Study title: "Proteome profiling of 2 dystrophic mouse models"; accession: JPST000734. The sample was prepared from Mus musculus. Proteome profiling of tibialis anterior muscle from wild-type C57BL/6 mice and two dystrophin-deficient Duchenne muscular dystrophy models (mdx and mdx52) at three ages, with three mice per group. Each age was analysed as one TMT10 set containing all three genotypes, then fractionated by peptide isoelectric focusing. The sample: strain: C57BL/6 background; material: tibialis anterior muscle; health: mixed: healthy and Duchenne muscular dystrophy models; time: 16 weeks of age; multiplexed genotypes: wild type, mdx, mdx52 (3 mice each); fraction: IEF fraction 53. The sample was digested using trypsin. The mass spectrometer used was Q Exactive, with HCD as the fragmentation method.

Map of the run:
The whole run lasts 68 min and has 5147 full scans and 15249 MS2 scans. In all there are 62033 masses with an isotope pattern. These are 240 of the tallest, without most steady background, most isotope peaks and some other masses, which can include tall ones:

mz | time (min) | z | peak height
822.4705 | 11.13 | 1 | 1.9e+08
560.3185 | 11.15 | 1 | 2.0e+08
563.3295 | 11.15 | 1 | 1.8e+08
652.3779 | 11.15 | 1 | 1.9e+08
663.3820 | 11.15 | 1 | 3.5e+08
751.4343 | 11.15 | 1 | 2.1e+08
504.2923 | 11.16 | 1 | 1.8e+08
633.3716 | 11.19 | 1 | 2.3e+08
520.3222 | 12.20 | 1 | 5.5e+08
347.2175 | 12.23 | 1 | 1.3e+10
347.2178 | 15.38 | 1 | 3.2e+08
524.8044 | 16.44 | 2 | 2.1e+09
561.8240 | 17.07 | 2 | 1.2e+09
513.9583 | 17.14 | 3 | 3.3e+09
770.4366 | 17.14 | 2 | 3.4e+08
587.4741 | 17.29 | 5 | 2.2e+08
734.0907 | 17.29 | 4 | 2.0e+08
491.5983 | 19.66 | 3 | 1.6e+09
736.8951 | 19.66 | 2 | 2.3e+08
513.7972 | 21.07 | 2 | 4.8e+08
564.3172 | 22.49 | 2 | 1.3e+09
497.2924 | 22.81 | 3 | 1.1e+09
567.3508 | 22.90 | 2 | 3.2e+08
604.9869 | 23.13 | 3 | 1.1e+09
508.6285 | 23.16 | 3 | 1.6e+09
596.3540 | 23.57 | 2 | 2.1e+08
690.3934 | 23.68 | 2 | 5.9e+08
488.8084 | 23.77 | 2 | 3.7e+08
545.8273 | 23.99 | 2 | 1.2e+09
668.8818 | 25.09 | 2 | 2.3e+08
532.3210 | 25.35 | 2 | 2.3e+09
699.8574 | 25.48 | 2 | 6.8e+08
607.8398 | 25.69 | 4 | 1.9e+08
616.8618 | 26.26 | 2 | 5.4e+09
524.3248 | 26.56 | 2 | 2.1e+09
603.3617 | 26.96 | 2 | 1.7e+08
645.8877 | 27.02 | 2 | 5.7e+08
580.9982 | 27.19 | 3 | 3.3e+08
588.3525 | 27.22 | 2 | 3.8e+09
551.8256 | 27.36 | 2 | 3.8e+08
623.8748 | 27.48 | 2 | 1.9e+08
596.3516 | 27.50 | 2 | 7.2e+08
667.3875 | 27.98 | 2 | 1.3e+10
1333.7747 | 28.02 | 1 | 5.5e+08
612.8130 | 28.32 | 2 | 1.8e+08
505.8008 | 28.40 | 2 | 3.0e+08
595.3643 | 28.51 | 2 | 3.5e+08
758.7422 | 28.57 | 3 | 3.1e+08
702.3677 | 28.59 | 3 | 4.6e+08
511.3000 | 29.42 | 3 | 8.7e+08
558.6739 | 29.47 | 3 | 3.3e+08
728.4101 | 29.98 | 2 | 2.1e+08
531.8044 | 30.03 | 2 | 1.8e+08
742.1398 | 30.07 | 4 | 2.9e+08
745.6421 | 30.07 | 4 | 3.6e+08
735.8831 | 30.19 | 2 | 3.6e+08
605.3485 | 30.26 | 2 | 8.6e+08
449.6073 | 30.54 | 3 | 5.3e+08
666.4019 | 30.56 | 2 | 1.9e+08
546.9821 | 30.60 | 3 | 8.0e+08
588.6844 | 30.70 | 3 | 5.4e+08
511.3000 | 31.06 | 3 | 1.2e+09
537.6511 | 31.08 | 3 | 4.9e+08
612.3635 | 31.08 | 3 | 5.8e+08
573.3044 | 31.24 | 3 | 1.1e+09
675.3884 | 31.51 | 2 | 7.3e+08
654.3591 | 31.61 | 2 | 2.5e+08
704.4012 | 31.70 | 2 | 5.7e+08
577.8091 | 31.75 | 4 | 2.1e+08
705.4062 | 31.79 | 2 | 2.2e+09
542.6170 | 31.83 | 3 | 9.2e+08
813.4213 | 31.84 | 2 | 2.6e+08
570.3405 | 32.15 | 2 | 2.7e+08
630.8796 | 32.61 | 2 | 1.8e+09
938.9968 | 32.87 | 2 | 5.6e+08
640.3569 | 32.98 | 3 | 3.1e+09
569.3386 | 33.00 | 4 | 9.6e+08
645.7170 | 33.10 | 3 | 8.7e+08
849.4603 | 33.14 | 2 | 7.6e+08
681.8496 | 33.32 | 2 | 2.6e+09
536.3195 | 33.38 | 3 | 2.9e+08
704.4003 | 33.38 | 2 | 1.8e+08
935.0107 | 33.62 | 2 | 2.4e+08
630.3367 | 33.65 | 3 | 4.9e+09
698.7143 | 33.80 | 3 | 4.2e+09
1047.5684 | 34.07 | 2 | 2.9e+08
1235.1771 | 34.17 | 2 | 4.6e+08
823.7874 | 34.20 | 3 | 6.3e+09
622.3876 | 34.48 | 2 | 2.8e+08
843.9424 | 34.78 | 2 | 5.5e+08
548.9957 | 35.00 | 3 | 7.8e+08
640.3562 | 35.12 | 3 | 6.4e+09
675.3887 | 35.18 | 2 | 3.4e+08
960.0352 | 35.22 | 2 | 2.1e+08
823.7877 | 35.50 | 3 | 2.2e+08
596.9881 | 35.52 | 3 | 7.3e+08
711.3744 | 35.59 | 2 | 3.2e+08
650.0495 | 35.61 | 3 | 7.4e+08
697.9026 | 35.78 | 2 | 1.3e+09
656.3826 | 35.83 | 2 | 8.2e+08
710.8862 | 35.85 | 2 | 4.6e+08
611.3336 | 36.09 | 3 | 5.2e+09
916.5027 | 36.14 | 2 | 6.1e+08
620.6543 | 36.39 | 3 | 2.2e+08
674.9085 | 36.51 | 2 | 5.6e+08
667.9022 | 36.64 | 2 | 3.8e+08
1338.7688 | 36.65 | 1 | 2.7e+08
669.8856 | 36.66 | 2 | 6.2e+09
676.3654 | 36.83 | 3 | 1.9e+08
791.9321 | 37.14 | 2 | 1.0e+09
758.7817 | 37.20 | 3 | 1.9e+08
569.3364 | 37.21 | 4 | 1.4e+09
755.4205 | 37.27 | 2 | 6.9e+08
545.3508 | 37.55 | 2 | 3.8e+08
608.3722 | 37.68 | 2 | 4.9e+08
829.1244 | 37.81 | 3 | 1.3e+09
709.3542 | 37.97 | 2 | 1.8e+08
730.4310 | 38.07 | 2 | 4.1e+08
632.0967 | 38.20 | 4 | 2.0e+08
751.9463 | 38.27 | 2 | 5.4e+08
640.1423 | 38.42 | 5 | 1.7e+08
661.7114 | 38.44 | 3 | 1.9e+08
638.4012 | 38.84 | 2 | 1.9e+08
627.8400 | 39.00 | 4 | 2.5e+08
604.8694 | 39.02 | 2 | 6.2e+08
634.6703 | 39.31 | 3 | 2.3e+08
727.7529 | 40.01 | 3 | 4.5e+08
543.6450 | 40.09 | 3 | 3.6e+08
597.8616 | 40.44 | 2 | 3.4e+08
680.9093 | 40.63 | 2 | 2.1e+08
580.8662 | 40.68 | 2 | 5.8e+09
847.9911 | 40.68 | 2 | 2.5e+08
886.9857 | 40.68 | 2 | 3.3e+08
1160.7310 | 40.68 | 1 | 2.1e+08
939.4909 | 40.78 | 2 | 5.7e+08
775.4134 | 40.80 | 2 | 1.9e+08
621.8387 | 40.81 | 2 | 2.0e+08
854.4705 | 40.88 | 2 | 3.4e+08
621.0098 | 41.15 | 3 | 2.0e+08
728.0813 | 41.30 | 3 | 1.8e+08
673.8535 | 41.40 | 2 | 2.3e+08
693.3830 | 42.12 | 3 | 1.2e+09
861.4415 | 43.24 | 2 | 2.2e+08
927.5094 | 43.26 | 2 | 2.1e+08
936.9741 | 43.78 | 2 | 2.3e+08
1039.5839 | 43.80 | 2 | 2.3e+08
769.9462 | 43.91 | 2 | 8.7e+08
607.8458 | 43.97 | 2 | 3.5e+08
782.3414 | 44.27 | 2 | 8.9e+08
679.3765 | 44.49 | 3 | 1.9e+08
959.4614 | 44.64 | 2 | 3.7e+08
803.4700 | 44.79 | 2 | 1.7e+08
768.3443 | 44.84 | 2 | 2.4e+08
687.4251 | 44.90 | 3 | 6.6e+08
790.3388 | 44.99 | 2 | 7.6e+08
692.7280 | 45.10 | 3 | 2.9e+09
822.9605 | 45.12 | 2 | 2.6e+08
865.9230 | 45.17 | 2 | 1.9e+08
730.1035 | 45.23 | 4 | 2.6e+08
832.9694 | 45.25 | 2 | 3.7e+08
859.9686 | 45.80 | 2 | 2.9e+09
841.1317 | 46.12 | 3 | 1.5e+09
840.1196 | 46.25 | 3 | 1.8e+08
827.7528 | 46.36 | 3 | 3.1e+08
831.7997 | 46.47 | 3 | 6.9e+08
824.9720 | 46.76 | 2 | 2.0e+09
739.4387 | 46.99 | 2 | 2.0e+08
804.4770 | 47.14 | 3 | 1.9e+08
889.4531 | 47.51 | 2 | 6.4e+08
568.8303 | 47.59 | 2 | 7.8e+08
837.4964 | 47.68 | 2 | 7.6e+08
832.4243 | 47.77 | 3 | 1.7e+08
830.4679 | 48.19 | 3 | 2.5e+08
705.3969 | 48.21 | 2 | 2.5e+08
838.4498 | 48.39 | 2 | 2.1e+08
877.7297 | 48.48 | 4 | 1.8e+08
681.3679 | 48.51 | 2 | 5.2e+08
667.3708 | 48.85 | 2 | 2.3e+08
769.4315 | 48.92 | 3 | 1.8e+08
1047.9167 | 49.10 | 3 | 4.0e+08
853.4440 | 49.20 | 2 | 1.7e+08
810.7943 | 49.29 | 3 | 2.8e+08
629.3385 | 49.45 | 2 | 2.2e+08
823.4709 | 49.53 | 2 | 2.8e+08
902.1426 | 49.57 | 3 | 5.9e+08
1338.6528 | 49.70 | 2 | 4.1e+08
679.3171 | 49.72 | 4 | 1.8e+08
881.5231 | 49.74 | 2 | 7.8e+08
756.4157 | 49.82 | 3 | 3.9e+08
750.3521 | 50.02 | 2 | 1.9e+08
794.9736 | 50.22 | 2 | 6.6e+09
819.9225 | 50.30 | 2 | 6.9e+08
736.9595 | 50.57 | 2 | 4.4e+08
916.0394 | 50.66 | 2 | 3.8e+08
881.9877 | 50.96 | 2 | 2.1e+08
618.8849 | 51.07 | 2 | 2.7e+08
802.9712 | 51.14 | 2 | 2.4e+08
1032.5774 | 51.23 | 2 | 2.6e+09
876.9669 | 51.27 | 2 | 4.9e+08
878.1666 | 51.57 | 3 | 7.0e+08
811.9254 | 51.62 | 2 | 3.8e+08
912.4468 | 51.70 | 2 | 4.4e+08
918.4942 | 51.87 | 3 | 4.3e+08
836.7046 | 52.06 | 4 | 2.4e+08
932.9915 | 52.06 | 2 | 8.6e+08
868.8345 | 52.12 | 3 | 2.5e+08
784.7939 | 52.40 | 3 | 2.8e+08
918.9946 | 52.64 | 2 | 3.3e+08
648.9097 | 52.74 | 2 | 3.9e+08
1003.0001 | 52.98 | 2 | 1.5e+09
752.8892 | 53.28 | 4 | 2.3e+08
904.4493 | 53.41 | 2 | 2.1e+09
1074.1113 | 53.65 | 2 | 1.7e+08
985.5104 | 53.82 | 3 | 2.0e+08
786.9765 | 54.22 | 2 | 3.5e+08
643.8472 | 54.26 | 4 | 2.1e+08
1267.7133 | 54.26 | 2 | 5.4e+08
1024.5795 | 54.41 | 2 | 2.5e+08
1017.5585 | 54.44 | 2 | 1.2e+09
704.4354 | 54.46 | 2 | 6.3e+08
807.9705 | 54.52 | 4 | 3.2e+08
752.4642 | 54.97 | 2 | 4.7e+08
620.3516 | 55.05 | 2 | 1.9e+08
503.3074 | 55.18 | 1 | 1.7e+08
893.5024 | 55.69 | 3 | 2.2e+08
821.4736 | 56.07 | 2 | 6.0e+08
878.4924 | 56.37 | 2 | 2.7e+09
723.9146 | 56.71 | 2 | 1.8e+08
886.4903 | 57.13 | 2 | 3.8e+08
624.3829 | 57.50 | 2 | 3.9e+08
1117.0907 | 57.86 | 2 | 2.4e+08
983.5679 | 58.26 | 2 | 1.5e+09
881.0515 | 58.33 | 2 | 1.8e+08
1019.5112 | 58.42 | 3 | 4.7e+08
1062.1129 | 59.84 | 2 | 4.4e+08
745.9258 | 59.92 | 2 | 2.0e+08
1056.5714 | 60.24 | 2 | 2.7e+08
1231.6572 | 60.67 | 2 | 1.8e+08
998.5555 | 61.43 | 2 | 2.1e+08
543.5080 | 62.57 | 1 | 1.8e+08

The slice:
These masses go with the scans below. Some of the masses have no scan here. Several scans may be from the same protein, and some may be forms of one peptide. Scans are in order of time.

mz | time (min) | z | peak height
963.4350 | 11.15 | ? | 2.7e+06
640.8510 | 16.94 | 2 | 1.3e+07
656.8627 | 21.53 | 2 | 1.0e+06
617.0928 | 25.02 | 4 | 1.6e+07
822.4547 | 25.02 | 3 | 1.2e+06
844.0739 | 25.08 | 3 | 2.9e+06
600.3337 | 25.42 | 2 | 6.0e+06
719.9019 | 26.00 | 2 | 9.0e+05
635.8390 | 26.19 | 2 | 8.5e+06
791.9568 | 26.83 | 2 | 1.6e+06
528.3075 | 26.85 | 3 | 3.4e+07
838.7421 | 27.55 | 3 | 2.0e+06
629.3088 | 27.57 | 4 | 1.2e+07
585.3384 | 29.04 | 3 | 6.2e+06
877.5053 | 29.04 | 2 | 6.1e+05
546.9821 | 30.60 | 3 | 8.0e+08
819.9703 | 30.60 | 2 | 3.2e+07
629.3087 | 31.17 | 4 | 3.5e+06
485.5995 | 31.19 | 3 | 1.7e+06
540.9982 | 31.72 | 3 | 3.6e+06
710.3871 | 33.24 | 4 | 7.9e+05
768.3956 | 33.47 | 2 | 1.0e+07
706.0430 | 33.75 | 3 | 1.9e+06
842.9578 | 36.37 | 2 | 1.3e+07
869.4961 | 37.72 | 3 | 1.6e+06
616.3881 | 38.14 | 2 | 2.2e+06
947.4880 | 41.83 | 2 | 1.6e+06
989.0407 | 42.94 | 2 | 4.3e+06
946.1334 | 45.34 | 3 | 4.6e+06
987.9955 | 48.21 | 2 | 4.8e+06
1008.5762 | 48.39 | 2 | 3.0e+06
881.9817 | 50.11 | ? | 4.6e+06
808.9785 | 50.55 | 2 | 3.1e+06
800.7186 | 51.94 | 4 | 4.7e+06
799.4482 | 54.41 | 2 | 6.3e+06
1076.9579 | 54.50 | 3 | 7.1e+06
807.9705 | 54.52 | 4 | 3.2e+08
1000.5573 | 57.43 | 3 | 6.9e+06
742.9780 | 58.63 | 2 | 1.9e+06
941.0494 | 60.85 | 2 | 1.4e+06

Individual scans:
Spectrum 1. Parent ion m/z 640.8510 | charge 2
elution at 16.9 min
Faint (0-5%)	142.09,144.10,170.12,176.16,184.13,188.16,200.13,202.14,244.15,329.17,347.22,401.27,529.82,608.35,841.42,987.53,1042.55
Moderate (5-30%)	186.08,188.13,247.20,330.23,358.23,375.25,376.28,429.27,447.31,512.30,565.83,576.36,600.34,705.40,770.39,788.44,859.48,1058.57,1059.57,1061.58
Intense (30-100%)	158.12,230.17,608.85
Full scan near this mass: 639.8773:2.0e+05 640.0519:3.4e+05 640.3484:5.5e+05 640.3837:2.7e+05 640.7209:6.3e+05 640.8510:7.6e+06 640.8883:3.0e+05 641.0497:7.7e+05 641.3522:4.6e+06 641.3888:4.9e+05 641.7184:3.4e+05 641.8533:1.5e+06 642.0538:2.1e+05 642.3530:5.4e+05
Peptide call: (+229.16)-QAM(+15.99)EEAK(+229.16) 99%
Identified fragments:
230.17 → intact tag
330.23 → a1
358.23 → b1
376.28 → y1
401.27 → a2
429.27 → b2
447.31 → y2
512.30 → b3-CH4SO
576.36 → y3
608.85 → prec-CH4SO²⁺
705.40 → y4
770.39 → b5-CH4SO
788.44 → y5-CH4SO
841.42 → b6-CH4SO
859.48 → y6-CH4SO

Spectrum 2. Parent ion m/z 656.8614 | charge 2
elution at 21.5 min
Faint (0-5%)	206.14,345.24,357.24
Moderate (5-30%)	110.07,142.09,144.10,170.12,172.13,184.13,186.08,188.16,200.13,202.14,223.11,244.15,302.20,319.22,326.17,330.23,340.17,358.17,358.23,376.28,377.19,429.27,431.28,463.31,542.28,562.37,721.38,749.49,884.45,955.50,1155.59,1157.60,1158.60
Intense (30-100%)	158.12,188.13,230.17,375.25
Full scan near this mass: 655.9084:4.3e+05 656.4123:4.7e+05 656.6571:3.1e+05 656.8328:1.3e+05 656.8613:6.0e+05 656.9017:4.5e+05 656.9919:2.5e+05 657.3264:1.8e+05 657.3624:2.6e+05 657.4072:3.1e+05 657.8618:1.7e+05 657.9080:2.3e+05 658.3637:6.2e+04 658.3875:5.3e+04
Peptide call: (+229.16)-QAYEQ(+0.98)SK(+229.16) 98%
Identified fragments:
230.17 → intact tag
330.23 → a1
358.23 → b1
376.28 → y1
429.27 → b2
463.31 → y2
884.45 → y5
955.50 → y6

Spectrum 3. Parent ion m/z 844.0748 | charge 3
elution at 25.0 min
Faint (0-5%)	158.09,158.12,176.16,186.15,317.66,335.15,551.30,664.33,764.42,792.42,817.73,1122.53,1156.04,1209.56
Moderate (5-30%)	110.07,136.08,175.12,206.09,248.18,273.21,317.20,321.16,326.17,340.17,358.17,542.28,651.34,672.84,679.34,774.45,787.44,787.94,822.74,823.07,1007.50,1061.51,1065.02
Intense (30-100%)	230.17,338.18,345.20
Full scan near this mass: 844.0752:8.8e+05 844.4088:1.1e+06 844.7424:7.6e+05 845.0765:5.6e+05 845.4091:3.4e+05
Peptide call: (+229.16)-N(+0.98)M(+15.99)NHIQSDNEYK(+229.16)QDYR 70%
Identified fragments:
110.07 → Imm-H
136.08 → Imm-Y
158.09 → y1-NH3
175.12 → y1
230.17 → intact tag
317.20 → a1
321.16 → y2-NH3
338.18 → y2
345.20 → b1
542.28 → b3-CH4SO
551.30 → y6²⁺
664.33 → y8-NH3²⁺
672.84 → y8²⁺
679.34 → b4-CH4SO
764.42 → int. NEYK(+229.16)
792.42 → b5-CH4SO
822.74 → prec-CH4SO³⁺
823.07 → prec-CH4SO³⁺ M+1
1122.53 → b8-CH4SO

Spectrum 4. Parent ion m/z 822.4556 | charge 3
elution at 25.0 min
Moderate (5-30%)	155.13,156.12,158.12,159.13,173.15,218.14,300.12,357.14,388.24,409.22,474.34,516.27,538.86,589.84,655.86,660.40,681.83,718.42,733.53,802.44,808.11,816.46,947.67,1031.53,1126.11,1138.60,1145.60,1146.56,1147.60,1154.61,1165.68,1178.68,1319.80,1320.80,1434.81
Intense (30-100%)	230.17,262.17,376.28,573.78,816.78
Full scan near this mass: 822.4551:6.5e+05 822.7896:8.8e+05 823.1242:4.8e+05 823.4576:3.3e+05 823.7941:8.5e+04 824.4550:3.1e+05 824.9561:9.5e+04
Peptide call: (+229.16)-GETSGRVDDNEETIK(+229.16)K(+229.16) 90%
Identified fragments:
230.17 → intact tag
376.28 → y1
388.24 → a2
409.22 → b6²⁺
474.34 → y4²⁺
516.27 → b8²⁺
538.86 → y5²⁺
573.78 → b9²⁺
660.40 → y7²⁺
733.53 → y2
816.46 → prec-H2O³⁺
816.78 → prec-NH3³⁺
947.67 → y4
1031.53 → b8
1146.56 → b9
1319.80 → y7
1320.80 → y7 M+1
1434.81 → y8

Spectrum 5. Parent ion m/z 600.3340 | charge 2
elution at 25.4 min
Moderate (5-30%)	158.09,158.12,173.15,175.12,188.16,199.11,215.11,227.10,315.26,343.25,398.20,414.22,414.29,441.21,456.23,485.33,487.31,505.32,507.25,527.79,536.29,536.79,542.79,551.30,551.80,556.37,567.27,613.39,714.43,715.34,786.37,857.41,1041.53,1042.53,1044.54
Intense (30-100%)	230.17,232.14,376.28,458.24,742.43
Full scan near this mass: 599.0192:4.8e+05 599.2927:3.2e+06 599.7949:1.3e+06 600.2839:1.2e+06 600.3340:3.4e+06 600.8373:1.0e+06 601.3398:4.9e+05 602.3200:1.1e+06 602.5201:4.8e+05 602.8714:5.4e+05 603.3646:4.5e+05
Peptide call: (+229.16)-LAAAGEPEGR 99%
Identified fragments:
158.09 → y1-NH3
175.12 → y1
199.11 → int. EP-CO
215.11 → y2-NH3
227.10 → int. EP
230.17 → intact tag
232.14 → y2
315.26 → a1
343.25 → b1
414.29 → b2
441.21 → y4-NH3
458.24 → y4
485.33 → b3
556.37 → b4
613.39 → b5
714.43 → a6
715.34 → y7
742.43 → b6
786.37 → y8
857.41 → y9

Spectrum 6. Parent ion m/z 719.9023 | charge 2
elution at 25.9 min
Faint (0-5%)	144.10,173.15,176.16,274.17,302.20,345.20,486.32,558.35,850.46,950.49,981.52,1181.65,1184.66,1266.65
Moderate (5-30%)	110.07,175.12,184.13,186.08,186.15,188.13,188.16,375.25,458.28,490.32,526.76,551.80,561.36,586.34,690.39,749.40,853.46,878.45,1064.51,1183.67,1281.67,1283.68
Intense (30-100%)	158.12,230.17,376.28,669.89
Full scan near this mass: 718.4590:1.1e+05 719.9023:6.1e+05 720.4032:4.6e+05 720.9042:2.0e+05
Peptide call: (+229.16)-K(+100.02)QYEANK(+229.16) 90%
Identified fragments:
230.17 → intact tag
376.28 → y1
458.28 → b1
490.32 → y2
558.35 → a2
561.36 → y3
586.34 → b2
690.39 → y4
749.40 → b3
850.46 → a4
853.46 → y5
878.45 → b4
981.52 → y6

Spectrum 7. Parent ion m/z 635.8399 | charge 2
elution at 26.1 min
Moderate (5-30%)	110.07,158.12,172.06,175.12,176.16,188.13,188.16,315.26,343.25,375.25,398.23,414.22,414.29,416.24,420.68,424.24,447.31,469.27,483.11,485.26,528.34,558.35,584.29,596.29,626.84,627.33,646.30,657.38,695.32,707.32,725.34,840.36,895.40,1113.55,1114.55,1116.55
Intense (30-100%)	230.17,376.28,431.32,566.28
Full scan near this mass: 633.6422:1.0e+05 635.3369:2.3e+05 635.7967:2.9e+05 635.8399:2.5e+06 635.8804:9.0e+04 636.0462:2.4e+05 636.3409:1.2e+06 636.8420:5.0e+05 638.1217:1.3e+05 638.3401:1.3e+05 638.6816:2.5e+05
Peptide call: (+229.16)-LANEEAK(+229.16) + a calcium ion in place of two protons (+37.947 Da) (site open) 90%
Identified fragments:
230.17 → intact tag
315.26 → a1
343.25 → b1
376.28 → y1
414.29 → b2
420.68 → y5-NH3²⁺
447.31 → y2
528.34 → b3
558.35 → y3-H2O
626.84 → prec-H2O²⁺
627.33 → prec-H2O²⁺ M+1
695.32 → b4
725.34 → y4-H2O
840.36 → y5-NH3
895.40 → b6

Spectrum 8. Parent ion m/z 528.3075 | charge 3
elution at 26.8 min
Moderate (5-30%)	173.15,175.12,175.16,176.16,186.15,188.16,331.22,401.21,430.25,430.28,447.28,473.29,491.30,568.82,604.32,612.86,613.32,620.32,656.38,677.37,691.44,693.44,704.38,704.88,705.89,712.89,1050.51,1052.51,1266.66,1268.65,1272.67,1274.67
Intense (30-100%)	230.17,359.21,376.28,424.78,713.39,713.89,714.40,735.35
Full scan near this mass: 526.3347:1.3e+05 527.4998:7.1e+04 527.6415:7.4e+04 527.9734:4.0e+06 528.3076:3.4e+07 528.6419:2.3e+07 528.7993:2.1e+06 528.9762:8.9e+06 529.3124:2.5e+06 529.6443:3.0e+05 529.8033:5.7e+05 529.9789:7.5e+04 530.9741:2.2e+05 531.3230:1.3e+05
Peptide call: (+229.16)-EAW(+3.99)DK(+229.16)DK(+229.16) 90%
Identified fragments:
230.17 → intact tag
331.22 → a1
359.21 → b1
376.28 → y1
424.78 → y3²⁺
430.25 → b2
473.29 → y2-H2O
491.30 → y2
568.82 → y5-NH3²⁺
604.32 → b6²⁺
612.86 → y6²⁺
620.32 → b3
735.35 → b4

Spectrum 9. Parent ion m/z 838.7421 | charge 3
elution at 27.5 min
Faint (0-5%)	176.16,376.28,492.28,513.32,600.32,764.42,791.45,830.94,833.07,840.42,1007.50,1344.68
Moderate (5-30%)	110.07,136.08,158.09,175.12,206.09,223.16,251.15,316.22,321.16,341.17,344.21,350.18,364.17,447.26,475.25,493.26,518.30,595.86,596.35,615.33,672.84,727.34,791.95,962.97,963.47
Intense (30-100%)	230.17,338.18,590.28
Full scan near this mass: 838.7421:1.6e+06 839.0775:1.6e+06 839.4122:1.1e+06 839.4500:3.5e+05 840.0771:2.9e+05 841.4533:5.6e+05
Peptide call: (+229.16)-NMN(+0.98)HIQSDNEYK(+229.16)QDYR 99%
Identified fragments:
110.07 → Imm-H
136.08 → Imm-Y
158.09 → y1-NH3
175.12 → y1
223.16 → int. HI-CO
230.17 → intact tag
251.15 → int. HI
316.22 → a1
321.16 → y2-NH3
338.18 → y2
344.21 → b1
364.17 → b4²⁺
447.26 → a2
475.25 → b2
590.28 → b3
672.84 → y8²⁺
727.34 → b4
764.42 → int. NEYK(+229.16)
833.07 → prec-NH3³⁺
840.42 → b5
962.97 → y13²⁺
963.47 → y13²⁺ M+1
1344.68 → y8

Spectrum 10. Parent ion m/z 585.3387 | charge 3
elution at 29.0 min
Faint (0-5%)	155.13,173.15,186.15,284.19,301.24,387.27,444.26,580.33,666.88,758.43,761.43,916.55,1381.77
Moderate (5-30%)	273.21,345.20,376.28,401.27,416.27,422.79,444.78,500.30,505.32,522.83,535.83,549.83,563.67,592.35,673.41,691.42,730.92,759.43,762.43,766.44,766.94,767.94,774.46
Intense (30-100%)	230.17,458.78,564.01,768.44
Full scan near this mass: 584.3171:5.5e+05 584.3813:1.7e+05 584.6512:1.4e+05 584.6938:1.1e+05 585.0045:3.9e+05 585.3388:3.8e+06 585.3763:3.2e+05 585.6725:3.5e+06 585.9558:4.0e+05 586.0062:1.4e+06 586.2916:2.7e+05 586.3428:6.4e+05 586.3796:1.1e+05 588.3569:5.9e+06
Peptide call: (+229.16)-DVK(+229.16)DM(+15.99)VSEK(+229.16) 99%
Identified fragments:
230.17 → intact tag
345.20 → b1
376.28 → y1
401.27 → b3²⁺
416.27 → a2
444.26 → b2
458.78 → b4²⁺
505.32 → y2
564.01 → prec-CH4SO³⁺
592.35 → y3
673.41 → y4-H2O
691.42 → y4
774.46 → y5-CH4SO
916.55 → b4

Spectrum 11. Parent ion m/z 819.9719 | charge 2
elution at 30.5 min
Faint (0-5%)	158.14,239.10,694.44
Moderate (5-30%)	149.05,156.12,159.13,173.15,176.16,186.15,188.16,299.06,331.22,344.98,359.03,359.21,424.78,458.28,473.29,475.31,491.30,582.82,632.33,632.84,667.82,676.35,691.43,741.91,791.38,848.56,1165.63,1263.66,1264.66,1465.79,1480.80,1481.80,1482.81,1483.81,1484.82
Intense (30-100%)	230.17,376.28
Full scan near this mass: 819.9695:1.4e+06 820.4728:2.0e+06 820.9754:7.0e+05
Peptide call: (+229.16)-EVW(+31.99)DK(+229.16)DK(+229.16) 90%
Identified fragments:
230.17 → intact tag
331.22 → a1
359.21 → b1
376.28 → y1
458.28 → b2
473.29 → y2-H2O
491.30 → y2
582.82 → y5-NH3²⁺
632.33 → b6²⁺
632.84 → b6²⁺ M+1
676.35 → b3
791.38 → b4
848.56 → y3
1263.66 → b6
1264.66 → b6 M+1

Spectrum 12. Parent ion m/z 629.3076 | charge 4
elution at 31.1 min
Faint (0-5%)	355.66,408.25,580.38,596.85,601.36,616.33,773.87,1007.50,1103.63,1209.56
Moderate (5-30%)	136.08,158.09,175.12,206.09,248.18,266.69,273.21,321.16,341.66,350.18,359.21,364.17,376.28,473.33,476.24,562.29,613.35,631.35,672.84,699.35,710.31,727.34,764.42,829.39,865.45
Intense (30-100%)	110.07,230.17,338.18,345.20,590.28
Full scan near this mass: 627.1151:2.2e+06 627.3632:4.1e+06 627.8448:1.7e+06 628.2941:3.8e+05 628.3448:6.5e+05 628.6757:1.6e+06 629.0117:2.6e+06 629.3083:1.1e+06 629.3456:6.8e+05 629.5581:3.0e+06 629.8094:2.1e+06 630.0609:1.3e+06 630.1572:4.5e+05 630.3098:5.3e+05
The same neutral mass as scan 9, at another charge, but 4 min later. A modification may sit on another residue here, which would move the fragments between the two sites. Shared peaks include that scan's b3, b4, b4²⁺, y1, y2 and y8²⁺.
Peptide call: (+229.16)-N(+0.98)MNHIQSDNEYK(+229.16)QDYR 99%
Identified fragments:
110.07 → Imm-H
136.08 → Imm-Y
158.09 → y1-NH3
175.12 → y1
230.17 → intact tag
321.16 → y2-NH3
338.18 → y2
345.20 → b1
355.66 → b4-NH3²⁺
364.17 → b4²⁺
476.24 → b2
562.29 → a3
590.28 → b3
601.36 → int. K(+229.16)QD
672.84 → y8²⁺
699.35 → a4
710.31 → b4-NH3
727.34 → b4
773.87 → y10²⁺
829.39 → y11-NH3²⁺

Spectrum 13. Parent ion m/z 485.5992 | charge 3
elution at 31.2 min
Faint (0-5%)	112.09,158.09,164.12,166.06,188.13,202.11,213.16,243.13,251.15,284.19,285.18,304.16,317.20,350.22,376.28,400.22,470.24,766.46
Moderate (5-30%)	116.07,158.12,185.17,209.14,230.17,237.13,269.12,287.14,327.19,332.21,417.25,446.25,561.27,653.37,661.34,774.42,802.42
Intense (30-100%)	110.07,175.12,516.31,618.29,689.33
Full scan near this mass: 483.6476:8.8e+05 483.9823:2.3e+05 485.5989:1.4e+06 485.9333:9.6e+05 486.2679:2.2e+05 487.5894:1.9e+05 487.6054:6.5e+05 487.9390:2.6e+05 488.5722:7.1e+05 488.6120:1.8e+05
Peptide call: (+229.16)-SEDGALHVIER 99%
Identified fragments:
110.07 → Imm-H
112.09 → Imm-R-NH3
158.09 → y1-NH3
175.12 → y1
185.17 → int. VI-CO
209.14 → int. HV-CO
213.16 → int. VI
230.17 → intact tag
237.13 → int. HV
243.13 → int. IE
251.15 → int. LH
287.14 → y2-NH3
304.16 → y2
317.20 → b1
327.19 → y5²⁺
350.22 → int. LHV
400.22 → y3-NH3
417.25 → y3
446.25 → b2
470.24 → b7²⁺
516.31 → y4
561.27 → b3
618.29 → b4
653.37 → y5
661.34 → a5
689.33 → b5
766.46 → y6
774.42 → a6
802.42 → b6

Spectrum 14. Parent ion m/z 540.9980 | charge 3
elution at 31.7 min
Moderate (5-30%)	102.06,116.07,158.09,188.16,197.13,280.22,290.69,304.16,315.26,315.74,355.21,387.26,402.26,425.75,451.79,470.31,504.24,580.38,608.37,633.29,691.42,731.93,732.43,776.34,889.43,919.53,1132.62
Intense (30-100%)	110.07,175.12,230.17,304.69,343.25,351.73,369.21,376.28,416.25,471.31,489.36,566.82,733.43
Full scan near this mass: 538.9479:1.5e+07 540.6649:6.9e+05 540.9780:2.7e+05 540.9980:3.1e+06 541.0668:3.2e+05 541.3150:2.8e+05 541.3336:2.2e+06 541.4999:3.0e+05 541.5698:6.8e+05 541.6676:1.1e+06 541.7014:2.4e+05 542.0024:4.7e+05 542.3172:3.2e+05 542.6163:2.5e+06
Peptide call: (+229.16)-K(+229.16)DEVSDLK(+229.16) 98%
Identified fragments:
102.06 → Imm-E
230.17 → intact tag
351.73 → b2²⁺
376.28 → y1
416.25 → b3²⁺
489.36 → y2
566.82 → b6²⁺
691.42 → y4
919.53 → y6
1132.62 → b6

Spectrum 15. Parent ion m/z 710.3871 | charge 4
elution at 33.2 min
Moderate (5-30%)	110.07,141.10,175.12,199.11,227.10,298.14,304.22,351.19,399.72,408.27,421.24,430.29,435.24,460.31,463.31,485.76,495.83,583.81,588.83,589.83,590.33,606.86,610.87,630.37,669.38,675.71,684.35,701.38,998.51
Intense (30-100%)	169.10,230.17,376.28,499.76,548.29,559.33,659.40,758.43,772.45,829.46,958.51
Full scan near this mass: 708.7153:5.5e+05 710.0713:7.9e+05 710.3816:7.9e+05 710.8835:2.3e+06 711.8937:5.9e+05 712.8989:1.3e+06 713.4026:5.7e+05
Peptide call: (+229.16)-RGEEPAEPAEPEPTEAWK(+229.16)K(+229.16) 99%
Identified fragments:
230.17 → intact tag
298.14 → int. EPA
351.19 → b4²⁺
376.28 → y1
399.72 → b5²⁺
435.24 → b6²⁺
460.31 → y3²⁺
495.83 → y4²⁺
499.76 → b7²⁺
548.29 → b8²⁺
583.81 → b9²⁺
610.87 → y6²⁺
659.40 → y7²⁺
684.35 → b4-NH3
701.38 → b4
772.45 → y9²⁺
998.51 → b7

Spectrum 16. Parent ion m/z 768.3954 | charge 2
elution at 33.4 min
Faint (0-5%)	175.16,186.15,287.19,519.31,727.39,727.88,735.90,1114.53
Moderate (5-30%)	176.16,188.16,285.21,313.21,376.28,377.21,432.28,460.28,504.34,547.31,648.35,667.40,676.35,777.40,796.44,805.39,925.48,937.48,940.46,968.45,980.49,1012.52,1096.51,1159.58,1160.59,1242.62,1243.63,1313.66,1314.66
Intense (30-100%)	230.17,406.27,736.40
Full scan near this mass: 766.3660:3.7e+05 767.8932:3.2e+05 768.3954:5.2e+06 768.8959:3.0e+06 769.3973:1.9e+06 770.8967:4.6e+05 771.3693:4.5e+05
Peptide call: (+229.16)-M(+15.99)FSEEYQK(+229.16) 99%
Identified fragments:
230.17 → intact tag
376.28 → y1
377.21 → b1
460.28 → b2-CH4SO
504.34 → y2
547.31 → b3-CH4SO
667.40 → y3
676.35 → b4-CH4SO
736.40 → prec-CH4SO²⁺
796.44 → y4
805.39 → b5-CH4SO
925.48 → y5
968.45 → b6-CH4SO
1012.52 → y6
1096.51 → b7-CH4SO
1159.58 → y7
1160.59 → y7 M+1

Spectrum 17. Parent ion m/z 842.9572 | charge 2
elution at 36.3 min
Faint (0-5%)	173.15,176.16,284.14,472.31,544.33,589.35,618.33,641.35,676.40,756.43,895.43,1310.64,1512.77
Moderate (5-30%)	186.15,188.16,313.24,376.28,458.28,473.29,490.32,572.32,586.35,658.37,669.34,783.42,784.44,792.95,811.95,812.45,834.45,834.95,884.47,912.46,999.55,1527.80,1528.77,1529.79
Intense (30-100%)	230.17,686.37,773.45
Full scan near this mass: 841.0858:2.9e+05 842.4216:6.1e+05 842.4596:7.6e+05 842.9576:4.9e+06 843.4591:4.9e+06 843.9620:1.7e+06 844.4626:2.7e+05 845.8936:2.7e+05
Peptide call: (+229.16)-K(+100.02)NNPEPWNK(+229.16) 90%
Identified fragments:
230.17 → intact tag
284.14 → int. PW
376.28 → y1
458.28 → b1
472.31 → y2-H2O
473.29 → y2-NH3
490.32 → y2
544.33 → a2
572.32 → b2
658.37 → a3
669.34 → b3-NH3
676.40 → y3
686.37 → b3
756.43 → y4-NH3
773.45 → y4
783.42 → b4
834.45 → prec-NH3²⁺
834.95 → prec-NH3²⁺ M+1
884.47 → a5
895.43 → b5-NH3
912.46 → b5
999.55 → y6

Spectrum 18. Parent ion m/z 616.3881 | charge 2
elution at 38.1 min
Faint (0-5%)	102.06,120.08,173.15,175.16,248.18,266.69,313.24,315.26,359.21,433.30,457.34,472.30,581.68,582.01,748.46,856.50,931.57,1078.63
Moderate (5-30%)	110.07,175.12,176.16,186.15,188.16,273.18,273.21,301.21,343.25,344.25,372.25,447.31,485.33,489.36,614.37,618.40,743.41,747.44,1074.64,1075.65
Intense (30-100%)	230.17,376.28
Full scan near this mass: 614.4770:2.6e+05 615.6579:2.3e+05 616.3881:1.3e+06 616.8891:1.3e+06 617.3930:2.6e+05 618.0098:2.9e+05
Peptide call: (+229.16)-AAIEEIK(+229.16) 50%; or (+229.16)-AAIEELK(+229.16) 50%
The sequence fits with Ile and with Leu.
Identified fragments for the first candidate:
102.06 → Imm-E
230.17 → intact tag
273.21 → a1
301.21 → b1
344.25 → a2
372.25 → b2
376.28 → y1
457.34 → a3
485.33 → b3
489.36 → y2
614.37 → b4
618.40 → y3
743.41 → b5
747.44 → y4
856.50 → b6
931.57 → y6

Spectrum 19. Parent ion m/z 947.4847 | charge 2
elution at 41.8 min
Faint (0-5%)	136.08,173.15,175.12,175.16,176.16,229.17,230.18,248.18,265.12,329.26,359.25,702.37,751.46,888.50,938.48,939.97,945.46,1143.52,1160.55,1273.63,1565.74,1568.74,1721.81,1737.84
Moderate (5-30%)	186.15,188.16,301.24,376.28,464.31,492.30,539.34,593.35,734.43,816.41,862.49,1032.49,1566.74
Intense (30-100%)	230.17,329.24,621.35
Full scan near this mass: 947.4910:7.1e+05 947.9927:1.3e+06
Peptide call: (+229.16)-VYELQSENM(+31.99)YK(+229.16) 90%
Identified fragments:
136.08 → Imm-Y
230.17 → intact tag
301.24 → a1
329.24 → b1
359.25 → y1-NH3
376.28 → y1
464.31 → a2
492.30 → b2
539.34 → y2
593.35 → a3
621.35 → b3
702.37 → y3
734.43 → b4
816.41 → y4
862.49 → b5
938.48 → prec-H2O²⁺
945.46 → y5
1032.49 → y6
1143.52 → y7-NH3
1160.55 → y7
1273.63 → y8
1565.74 → y10

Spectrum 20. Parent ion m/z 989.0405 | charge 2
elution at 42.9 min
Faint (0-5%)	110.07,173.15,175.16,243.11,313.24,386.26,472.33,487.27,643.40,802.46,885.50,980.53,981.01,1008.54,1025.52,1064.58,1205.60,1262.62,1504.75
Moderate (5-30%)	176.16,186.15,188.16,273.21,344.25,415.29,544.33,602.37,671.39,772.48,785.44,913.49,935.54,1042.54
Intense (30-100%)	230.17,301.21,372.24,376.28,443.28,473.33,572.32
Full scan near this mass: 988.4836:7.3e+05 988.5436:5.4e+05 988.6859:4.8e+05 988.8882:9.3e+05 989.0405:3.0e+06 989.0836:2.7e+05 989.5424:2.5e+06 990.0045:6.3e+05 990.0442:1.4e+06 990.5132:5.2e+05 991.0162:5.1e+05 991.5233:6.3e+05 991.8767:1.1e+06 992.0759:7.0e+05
Peptide call: unknown

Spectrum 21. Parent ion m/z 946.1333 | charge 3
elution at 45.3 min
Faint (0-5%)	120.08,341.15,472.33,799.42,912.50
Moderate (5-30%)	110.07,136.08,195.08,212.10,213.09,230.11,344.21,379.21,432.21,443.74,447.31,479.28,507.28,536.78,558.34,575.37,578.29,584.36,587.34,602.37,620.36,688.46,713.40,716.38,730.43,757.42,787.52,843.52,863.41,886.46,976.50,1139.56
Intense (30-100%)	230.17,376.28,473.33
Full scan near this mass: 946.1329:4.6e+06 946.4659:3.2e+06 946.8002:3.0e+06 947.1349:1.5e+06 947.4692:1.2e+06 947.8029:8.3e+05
Peptide call: (+229.16)-NYLHEWTC(+57.02)M(+15.99)PDQNDVIQAK(+229.16) 99%
Identified fragments:
110.07 → Imm-H
136.08 → Imm-Y
213.09 → int. PD
230.17 → intact tag
341.15 → int. PDQ
344.21 → b1
376.28 → y1
379.21 → b4²⁺
443.74 → b5²⁺
447.31 → y2
479.28 → a2
507.28 → b2
536.78 → b6²⁺
558.34 → y3-NH3
575.37 → y3
578.29 → b7-H2O²⁺
620.36 → b3
688.46 → y4
757.42 → b4
787.52 → y5
886.46 → b5

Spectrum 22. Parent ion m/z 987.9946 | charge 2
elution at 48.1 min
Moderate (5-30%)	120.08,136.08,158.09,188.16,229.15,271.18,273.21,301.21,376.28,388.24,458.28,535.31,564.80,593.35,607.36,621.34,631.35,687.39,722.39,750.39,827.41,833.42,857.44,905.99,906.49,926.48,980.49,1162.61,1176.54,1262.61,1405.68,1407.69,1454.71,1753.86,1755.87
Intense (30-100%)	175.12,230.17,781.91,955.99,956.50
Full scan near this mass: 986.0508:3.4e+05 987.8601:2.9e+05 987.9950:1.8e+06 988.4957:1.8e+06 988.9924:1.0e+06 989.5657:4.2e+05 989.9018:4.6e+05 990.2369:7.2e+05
Peptide call: (+229.16)-K(+100.02)YEM(+15.99)FAQTLQQSR 40%
Identified fragments:
120.08 → Imm-F
136.08 → Imm-Y
158.09 → y1-NH3
175.12 → y1
230.17 → intact tag
458.28 → b1
593.35 → a2
621.34 → b2
631.35 → y5
722.39 → a3
750.39 → b3
833.42 → b4-CH4SO
955.99 → prec-CH4SO²⁺
956.50 → prec-CH4SO²⁺ M+1
980.49 → b5-CH4SO

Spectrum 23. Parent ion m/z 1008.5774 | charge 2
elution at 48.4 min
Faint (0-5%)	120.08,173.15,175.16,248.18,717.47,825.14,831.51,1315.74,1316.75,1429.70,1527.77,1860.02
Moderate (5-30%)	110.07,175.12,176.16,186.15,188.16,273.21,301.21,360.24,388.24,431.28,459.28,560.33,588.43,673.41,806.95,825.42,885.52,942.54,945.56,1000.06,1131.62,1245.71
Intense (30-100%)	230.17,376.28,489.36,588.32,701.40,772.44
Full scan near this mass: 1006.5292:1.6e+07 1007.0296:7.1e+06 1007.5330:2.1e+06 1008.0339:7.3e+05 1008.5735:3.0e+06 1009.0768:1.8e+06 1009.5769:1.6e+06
Peptide call: (+229.16)-ASAELALGENNEVLK(+229.16) 99%
Identified fragments:
230.17 → intact tag
273.21 → a1
301.21 → b1
360.24 → a2
376.28 → y1
388.24 → b2
431.28 → a3
459.28 → b3
489.36 → y2
560.33 → a4
588.32 → b4
588.43 → y3
673.41 → a5
701.40 → b5
717.47 → y4
772.44 → b6
831.51 → y5
885.52 → b7
942.54 → b8
945.56 → y6
1000.06 → prec-NH3²⁺
1131.62 → y8
1315.74 → y10
1316.75 → y10 M+1
1527.77 → b13

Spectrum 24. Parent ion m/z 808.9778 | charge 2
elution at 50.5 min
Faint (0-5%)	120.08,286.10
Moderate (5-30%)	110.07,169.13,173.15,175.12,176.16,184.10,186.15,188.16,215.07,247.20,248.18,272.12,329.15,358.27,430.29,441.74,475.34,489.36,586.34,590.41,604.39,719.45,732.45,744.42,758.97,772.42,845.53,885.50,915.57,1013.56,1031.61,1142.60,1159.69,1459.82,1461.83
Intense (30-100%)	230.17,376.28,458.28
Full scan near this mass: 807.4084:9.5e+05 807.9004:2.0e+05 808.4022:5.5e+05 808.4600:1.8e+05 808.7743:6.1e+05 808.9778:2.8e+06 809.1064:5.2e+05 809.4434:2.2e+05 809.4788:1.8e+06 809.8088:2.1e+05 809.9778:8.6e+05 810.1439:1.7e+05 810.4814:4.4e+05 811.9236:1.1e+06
Peptide call: (+229.16)-K(+100.02)QWLQEVK(+229.16) 90%
Identified fragments:
230.17 → intact tag
358.27 → y1-H2O
376.28 → y1
430.29 → a1
458.28 → b1
475.34 → y2
586.34 → b2
604.39 → y3
732.45 → y4
744.42 → a3
772.42 → b3
845.53 → y5
885.50 → b4
1013.56 → b5
1031.61 → y6
1142.60 → b6

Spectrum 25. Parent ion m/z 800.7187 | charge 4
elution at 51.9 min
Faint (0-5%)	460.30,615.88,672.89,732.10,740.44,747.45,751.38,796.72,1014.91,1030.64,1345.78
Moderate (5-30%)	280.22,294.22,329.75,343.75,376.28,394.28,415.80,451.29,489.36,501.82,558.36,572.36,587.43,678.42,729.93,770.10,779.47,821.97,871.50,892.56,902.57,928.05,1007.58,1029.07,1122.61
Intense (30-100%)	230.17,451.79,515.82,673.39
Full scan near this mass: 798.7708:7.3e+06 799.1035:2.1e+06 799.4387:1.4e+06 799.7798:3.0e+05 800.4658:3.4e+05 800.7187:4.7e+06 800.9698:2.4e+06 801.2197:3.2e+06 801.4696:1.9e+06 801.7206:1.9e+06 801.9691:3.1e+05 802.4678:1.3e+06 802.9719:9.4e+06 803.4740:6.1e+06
Peptide call: (+229.16)-K(+229.16)VTDQISDIVYK(+229.16)DDLTWLK(+229.16) via the M+3 peak 90%
Identified fragments:
230.17 → intact tag
294.22 → b1²⁺
343.75 → b2²⁺
376.28 → y1
394.28 → b3²⁺
451.79 → b4²⁺
489.36 → y2
515.82 → b5²⁺
572.36 → b6²⁺
587.43 → b1
615.88 → b7²⁺
673.39 → b8²⁺
729.93 → b9²⁺
751.38 → int. YK(+229.16)DD
770.10 → b14³⁺
779.47 → b10²⁺
902.57 → b4
1030.64 → b5
1345.78 → b8

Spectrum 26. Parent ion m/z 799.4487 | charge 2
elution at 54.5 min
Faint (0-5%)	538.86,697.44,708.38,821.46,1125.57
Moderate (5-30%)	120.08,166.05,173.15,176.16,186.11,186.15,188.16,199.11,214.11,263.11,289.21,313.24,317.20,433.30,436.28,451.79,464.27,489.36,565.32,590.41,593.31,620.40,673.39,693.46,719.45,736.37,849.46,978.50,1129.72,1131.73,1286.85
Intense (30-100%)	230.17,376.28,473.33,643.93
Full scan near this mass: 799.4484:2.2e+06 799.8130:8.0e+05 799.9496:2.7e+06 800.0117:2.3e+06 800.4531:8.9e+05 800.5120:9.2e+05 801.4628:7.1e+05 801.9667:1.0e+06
Peptide call: (+229.16)-SFEE(+14.02)LEFPK(+229.16) 90%
Identified fragments:
120.08 → Imm-F
230.17 → intact tag
289.21 → a1
317.20 → b1
376.28 → y1
436.28 → a2
464.27 → b2
473.33 → y2
565.32 → a3
593.31 → b3
620.40 → y3
708.38 → a4
736.37 → b4
821.46 → a5
849.46 → b5
978.50 → b6
1125.57 → b7

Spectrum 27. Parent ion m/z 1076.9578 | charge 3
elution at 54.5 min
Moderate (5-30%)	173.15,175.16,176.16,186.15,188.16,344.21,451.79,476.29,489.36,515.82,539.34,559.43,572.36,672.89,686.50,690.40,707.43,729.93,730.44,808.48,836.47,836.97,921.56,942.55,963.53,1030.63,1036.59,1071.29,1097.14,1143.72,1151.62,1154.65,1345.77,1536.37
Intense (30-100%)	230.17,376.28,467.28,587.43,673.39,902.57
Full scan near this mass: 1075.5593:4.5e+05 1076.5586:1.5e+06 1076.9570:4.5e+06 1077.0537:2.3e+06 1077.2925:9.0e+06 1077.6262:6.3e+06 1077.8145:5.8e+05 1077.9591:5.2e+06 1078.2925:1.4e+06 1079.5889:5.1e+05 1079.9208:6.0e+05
Peptide call: (+229.16)-K(+229.16)VTDQISDIVYK(+229.16)DDLTW(+31.99)LK(+229.16) 90%
Identified fragments:
230.17 → intact tag
376.28 → y1
451.79 → b4²⁺
489.36 → y2
515.82 → b5²⁺
559.43 → a1
572.36 → b6²⁺
587.43 → b1
673.39 → b8²⁺
686.50 → b2
690.40 → y3-NH3
707.43 → y3
729.93 → b9²⁺
730.44 → b9²⁺ M+1
808.48 → y4
836.47 → y9²⁺
836.97 → y9²⁺ M+1
902.57 → b4
921.56 → y5
942.55 → y11²⁺
1030.63 → b5
1036.59 → y6
1071.29 → prec-NH3³⁺
1097.14 → b13²⁺
1143.72 → b6
1151.62 → y7
1154.65 → b14²⁺
1345.77 → b8

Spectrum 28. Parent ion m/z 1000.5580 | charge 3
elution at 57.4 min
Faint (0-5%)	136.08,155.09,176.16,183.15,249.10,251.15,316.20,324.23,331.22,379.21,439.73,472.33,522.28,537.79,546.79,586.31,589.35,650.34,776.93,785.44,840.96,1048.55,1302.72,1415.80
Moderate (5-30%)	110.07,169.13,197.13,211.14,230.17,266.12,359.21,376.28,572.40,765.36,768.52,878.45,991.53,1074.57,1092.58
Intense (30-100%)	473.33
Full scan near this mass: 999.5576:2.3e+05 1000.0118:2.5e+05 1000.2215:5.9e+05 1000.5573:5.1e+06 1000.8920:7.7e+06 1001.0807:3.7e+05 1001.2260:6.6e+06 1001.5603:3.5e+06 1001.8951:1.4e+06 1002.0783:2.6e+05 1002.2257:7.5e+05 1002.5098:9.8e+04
Peptide call: (+229.16)-EYQDLLTPLLHQTTEGYPVVPK(+229.16) 99%
Identified fragments:
110.07 → Imm-H
136.08 → Imm-Y
169.13 → int. PV-CO
183.15 → int. PL-CO
197.13 → int. PV
211.14 → int. PL
230.17 → intact tag
251.15 → int. LH
266.12 → int. HQ
324.23 → int. PLL
331.22 → a1
359.21 → b1
376.28 → y1
379.21 → int. LHQ
473.33 → y2
522.28 → b2
572.40 → y3
589.35 → int. PLLHQ
650.34 → b3
765.36 → b4
768.52 → y5
776.93 → b11²⁺
840.96 → b12²⁺
878.45 → b5
991.53 → b6
1074.57 → b7-H2O
1092.58 → b7
1302.72 → b9
1415.80 → b10

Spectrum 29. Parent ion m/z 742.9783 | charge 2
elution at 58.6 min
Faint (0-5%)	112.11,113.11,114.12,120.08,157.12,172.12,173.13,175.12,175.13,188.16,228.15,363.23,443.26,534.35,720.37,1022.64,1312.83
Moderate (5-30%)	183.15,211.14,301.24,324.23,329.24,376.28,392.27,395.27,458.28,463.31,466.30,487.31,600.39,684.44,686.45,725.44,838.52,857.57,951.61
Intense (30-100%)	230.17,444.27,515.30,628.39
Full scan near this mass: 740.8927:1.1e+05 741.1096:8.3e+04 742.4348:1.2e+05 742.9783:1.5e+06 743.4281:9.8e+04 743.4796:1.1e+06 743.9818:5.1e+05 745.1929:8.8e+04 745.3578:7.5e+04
Peptide call: no reliable match

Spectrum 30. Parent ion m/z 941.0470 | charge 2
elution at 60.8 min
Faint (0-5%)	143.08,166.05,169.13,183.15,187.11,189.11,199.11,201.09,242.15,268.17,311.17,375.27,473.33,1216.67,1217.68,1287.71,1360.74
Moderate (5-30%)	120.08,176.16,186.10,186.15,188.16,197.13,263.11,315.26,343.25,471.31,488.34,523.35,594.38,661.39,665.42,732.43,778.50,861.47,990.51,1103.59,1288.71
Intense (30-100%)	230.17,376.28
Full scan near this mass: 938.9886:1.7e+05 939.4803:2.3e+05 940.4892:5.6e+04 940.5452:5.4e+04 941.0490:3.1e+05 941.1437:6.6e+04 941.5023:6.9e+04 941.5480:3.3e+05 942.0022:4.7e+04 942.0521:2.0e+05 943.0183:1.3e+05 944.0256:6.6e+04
Peptide call: (+229.16)-IQW(+3.99)AEELIAAFK(+229.16) 90%
Identified fragments:
120.08 → Imm-F
143.08 → int. AA
201.09 → int. AE
230.17 → intact tag
315.26 → a1
343.25 → b1
376.28 → y1
471.31 → b2
523.35 → y2
594.38 → y3
661.39 → b3
665.42 → y4
732.43 → b4
778.50 → y5
861.47 → b5
990.51 → b6
1103.59 → b7
1216.67 → b8
1217.68 → b8 M+1
1287.71 → b9

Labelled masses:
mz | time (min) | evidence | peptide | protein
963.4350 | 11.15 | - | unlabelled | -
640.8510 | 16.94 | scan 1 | (+229.16)-QAM(+15.99)EEAK(+229.16) | Neb
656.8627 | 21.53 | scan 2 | (+229.16)-QAYEQ(+0.98)SK(+229.16) | Neb
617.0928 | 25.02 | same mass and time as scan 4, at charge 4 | (+229.16)-GETSGRVDDNEETIK(+229.16)K(+229.16) | Ak1
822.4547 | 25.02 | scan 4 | (+229.16)-GETSGRVDDNEETIK(+229.16)K(+229.16) | Ak1
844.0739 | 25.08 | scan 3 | (+229.16)-N(+0.98)M(+15.99)NHIQSDNEYK(+229.16)QDYR (uncertain) | Neb, if the peptide is right
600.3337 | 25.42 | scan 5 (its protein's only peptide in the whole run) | (+229.16)-LAAAGEPEGR | Tmem41a (rests on one peptide)
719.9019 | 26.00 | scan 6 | (+229.16)-K(+100.02)QYEANK(+229.16) | Neb
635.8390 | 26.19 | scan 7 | (+229.16)-LANEEAK(+229.16) with a calcium ion in place of two protons (+37.947 Da) (unlocalised) | Neb
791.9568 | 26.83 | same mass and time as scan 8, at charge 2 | (+229.16)-EAW(+3.99)DK(+229.16)DK(+229.16) | Neb
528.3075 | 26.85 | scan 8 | (+229.16)-EAW(+3.99)DK(+229.16)DK(+229.16) | Neb
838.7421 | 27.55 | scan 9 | (+229.16)-NMN(+0.98)HIQSDNEYK(+229.16)QDYR | Neb
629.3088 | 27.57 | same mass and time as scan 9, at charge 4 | (+229.16)-NMN(+0.98)HIQSDNEYK(+229.16)QDYR | Neb
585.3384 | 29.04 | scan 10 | (+229.16)-DVK(+229.16)DM(+15.99)VSEK(+229.16) | Neb
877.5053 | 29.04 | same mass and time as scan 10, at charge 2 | (+229.16)-DVK(+229.16)DM(+15.99)VSEK(+229.16) | Neb
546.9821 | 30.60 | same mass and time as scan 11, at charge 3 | (+229.16)-EVW(+31.99)DK(+229.16)DK(+229.16) | Neb
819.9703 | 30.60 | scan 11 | (+229.16)-EVW(+31.99)DK(+229.16)DK(+229.16) | Neb
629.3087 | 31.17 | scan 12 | (+229.16)-N(+0.98)MNHIQSDNEYK(+229.16)QDYR | Neb
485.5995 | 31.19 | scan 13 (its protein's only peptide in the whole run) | (+229.16)-SEDGALHVIER | Sec14l1 (rests on one peptide)
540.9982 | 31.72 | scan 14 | (+229.16)-K(+229.16)DEVSDLK(+229.16) | Neb
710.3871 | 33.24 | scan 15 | (+229.16)-RGEEPAEPAEPEPTEAWK(+229.16)K(+229.16) | Epb41
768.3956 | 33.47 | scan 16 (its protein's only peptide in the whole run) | (+229.16)-M(+15.99)FSEEYQK(+229.16) | Gusb (rests on one peptide)
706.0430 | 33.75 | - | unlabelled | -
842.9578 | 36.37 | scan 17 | (+229.16)-K(+100.02)NNPEPWNK(+229.16) | Ndufa4
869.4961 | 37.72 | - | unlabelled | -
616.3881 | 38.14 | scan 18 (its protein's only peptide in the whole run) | (+229.16)-AAIEEIK(+229.16) (I or L uncertain) | Sh3kbp1 (or a close relative) (rests on one peptide)
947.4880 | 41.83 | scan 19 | (+229.16)-VYELQSENM(+31.99)YK(+229.16) | Neb
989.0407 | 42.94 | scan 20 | unlabelled | -
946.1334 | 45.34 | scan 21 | (+229.16)-NYLHEWTC(+57.02)M(+15.99)PDQNDVIQAK(+229.16) | Neb
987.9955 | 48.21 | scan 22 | (+229.16)-K(+100.02)YEM(+15.99)FAQTLQQSR (only a guess) | Vcp, if the peptide is right
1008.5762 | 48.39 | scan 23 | (+229.16)-ASAELALGENNEVLK(+229.16) | Got2
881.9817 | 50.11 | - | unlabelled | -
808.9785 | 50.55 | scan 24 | (+229.16)-K(+100.02)QWLQEVK(+229.16) | Got2
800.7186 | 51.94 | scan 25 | (+229.16)-K(+229.16)VTDQISDIVYK(+229.16)DDLTWLK(+229.16) via the M+3 peak | Neb
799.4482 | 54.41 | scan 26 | (+229.16)-SFEE(+14.02)LEFPK(+229.16) | Phkb
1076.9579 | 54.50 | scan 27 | (+229.16)-K(+229.16)VTDQISDIVYK(+229.16)DDLTW(+31.99)LK(+229.16) | Neb
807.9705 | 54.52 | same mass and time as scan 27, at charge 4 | (+229.16)-K(+229.16)VTDQISDIVYK(+229.16)DDLTW(+31.99)LK(+229.16) | Neb
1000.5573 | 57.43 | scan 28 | (+229.16)-EYQDLLTPLLHQTTEGYPVVPK(+229.16) | Phkb
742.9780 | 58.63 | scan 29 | unlabelled | -
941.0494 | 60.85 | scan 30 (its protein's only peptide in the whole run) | (+229.16)-IQW(+3.99)AEELIAAFK(+229.16) | Clybl (rests on one peptide)

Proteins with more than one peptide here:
- Scans 1, 2, 6, 7, 8, 9, 10, 11, 12, 14, 19, 21, 25 and 27: 12 peptides of Nebulin (Neb, A0A571BF58). These scans cover residues 1817-1823, 2153-2168, 2398-2408, 2477-2483, 2998-3004, 3484-3490, 4664-4670, 4807-4825, 5558-5576, 5945-5953, 6263-6270 and 6308-6314 of its 7523 residues. Scan 3 may belong here too.
- Scans 23 and 24: 2 peptides of Aspartate aminotransferase, mitochondrial (Got2, P05202). These scans cover residues 108-122 and 338-345 of its 430 residues.
- Scans 26 and 28: 2 peptides of Phosphorylase b kinase regulatory subunit beta (Phkb, Q7TSH2). These scans cover residues 379-400 and 676-684 of its 1085 residues.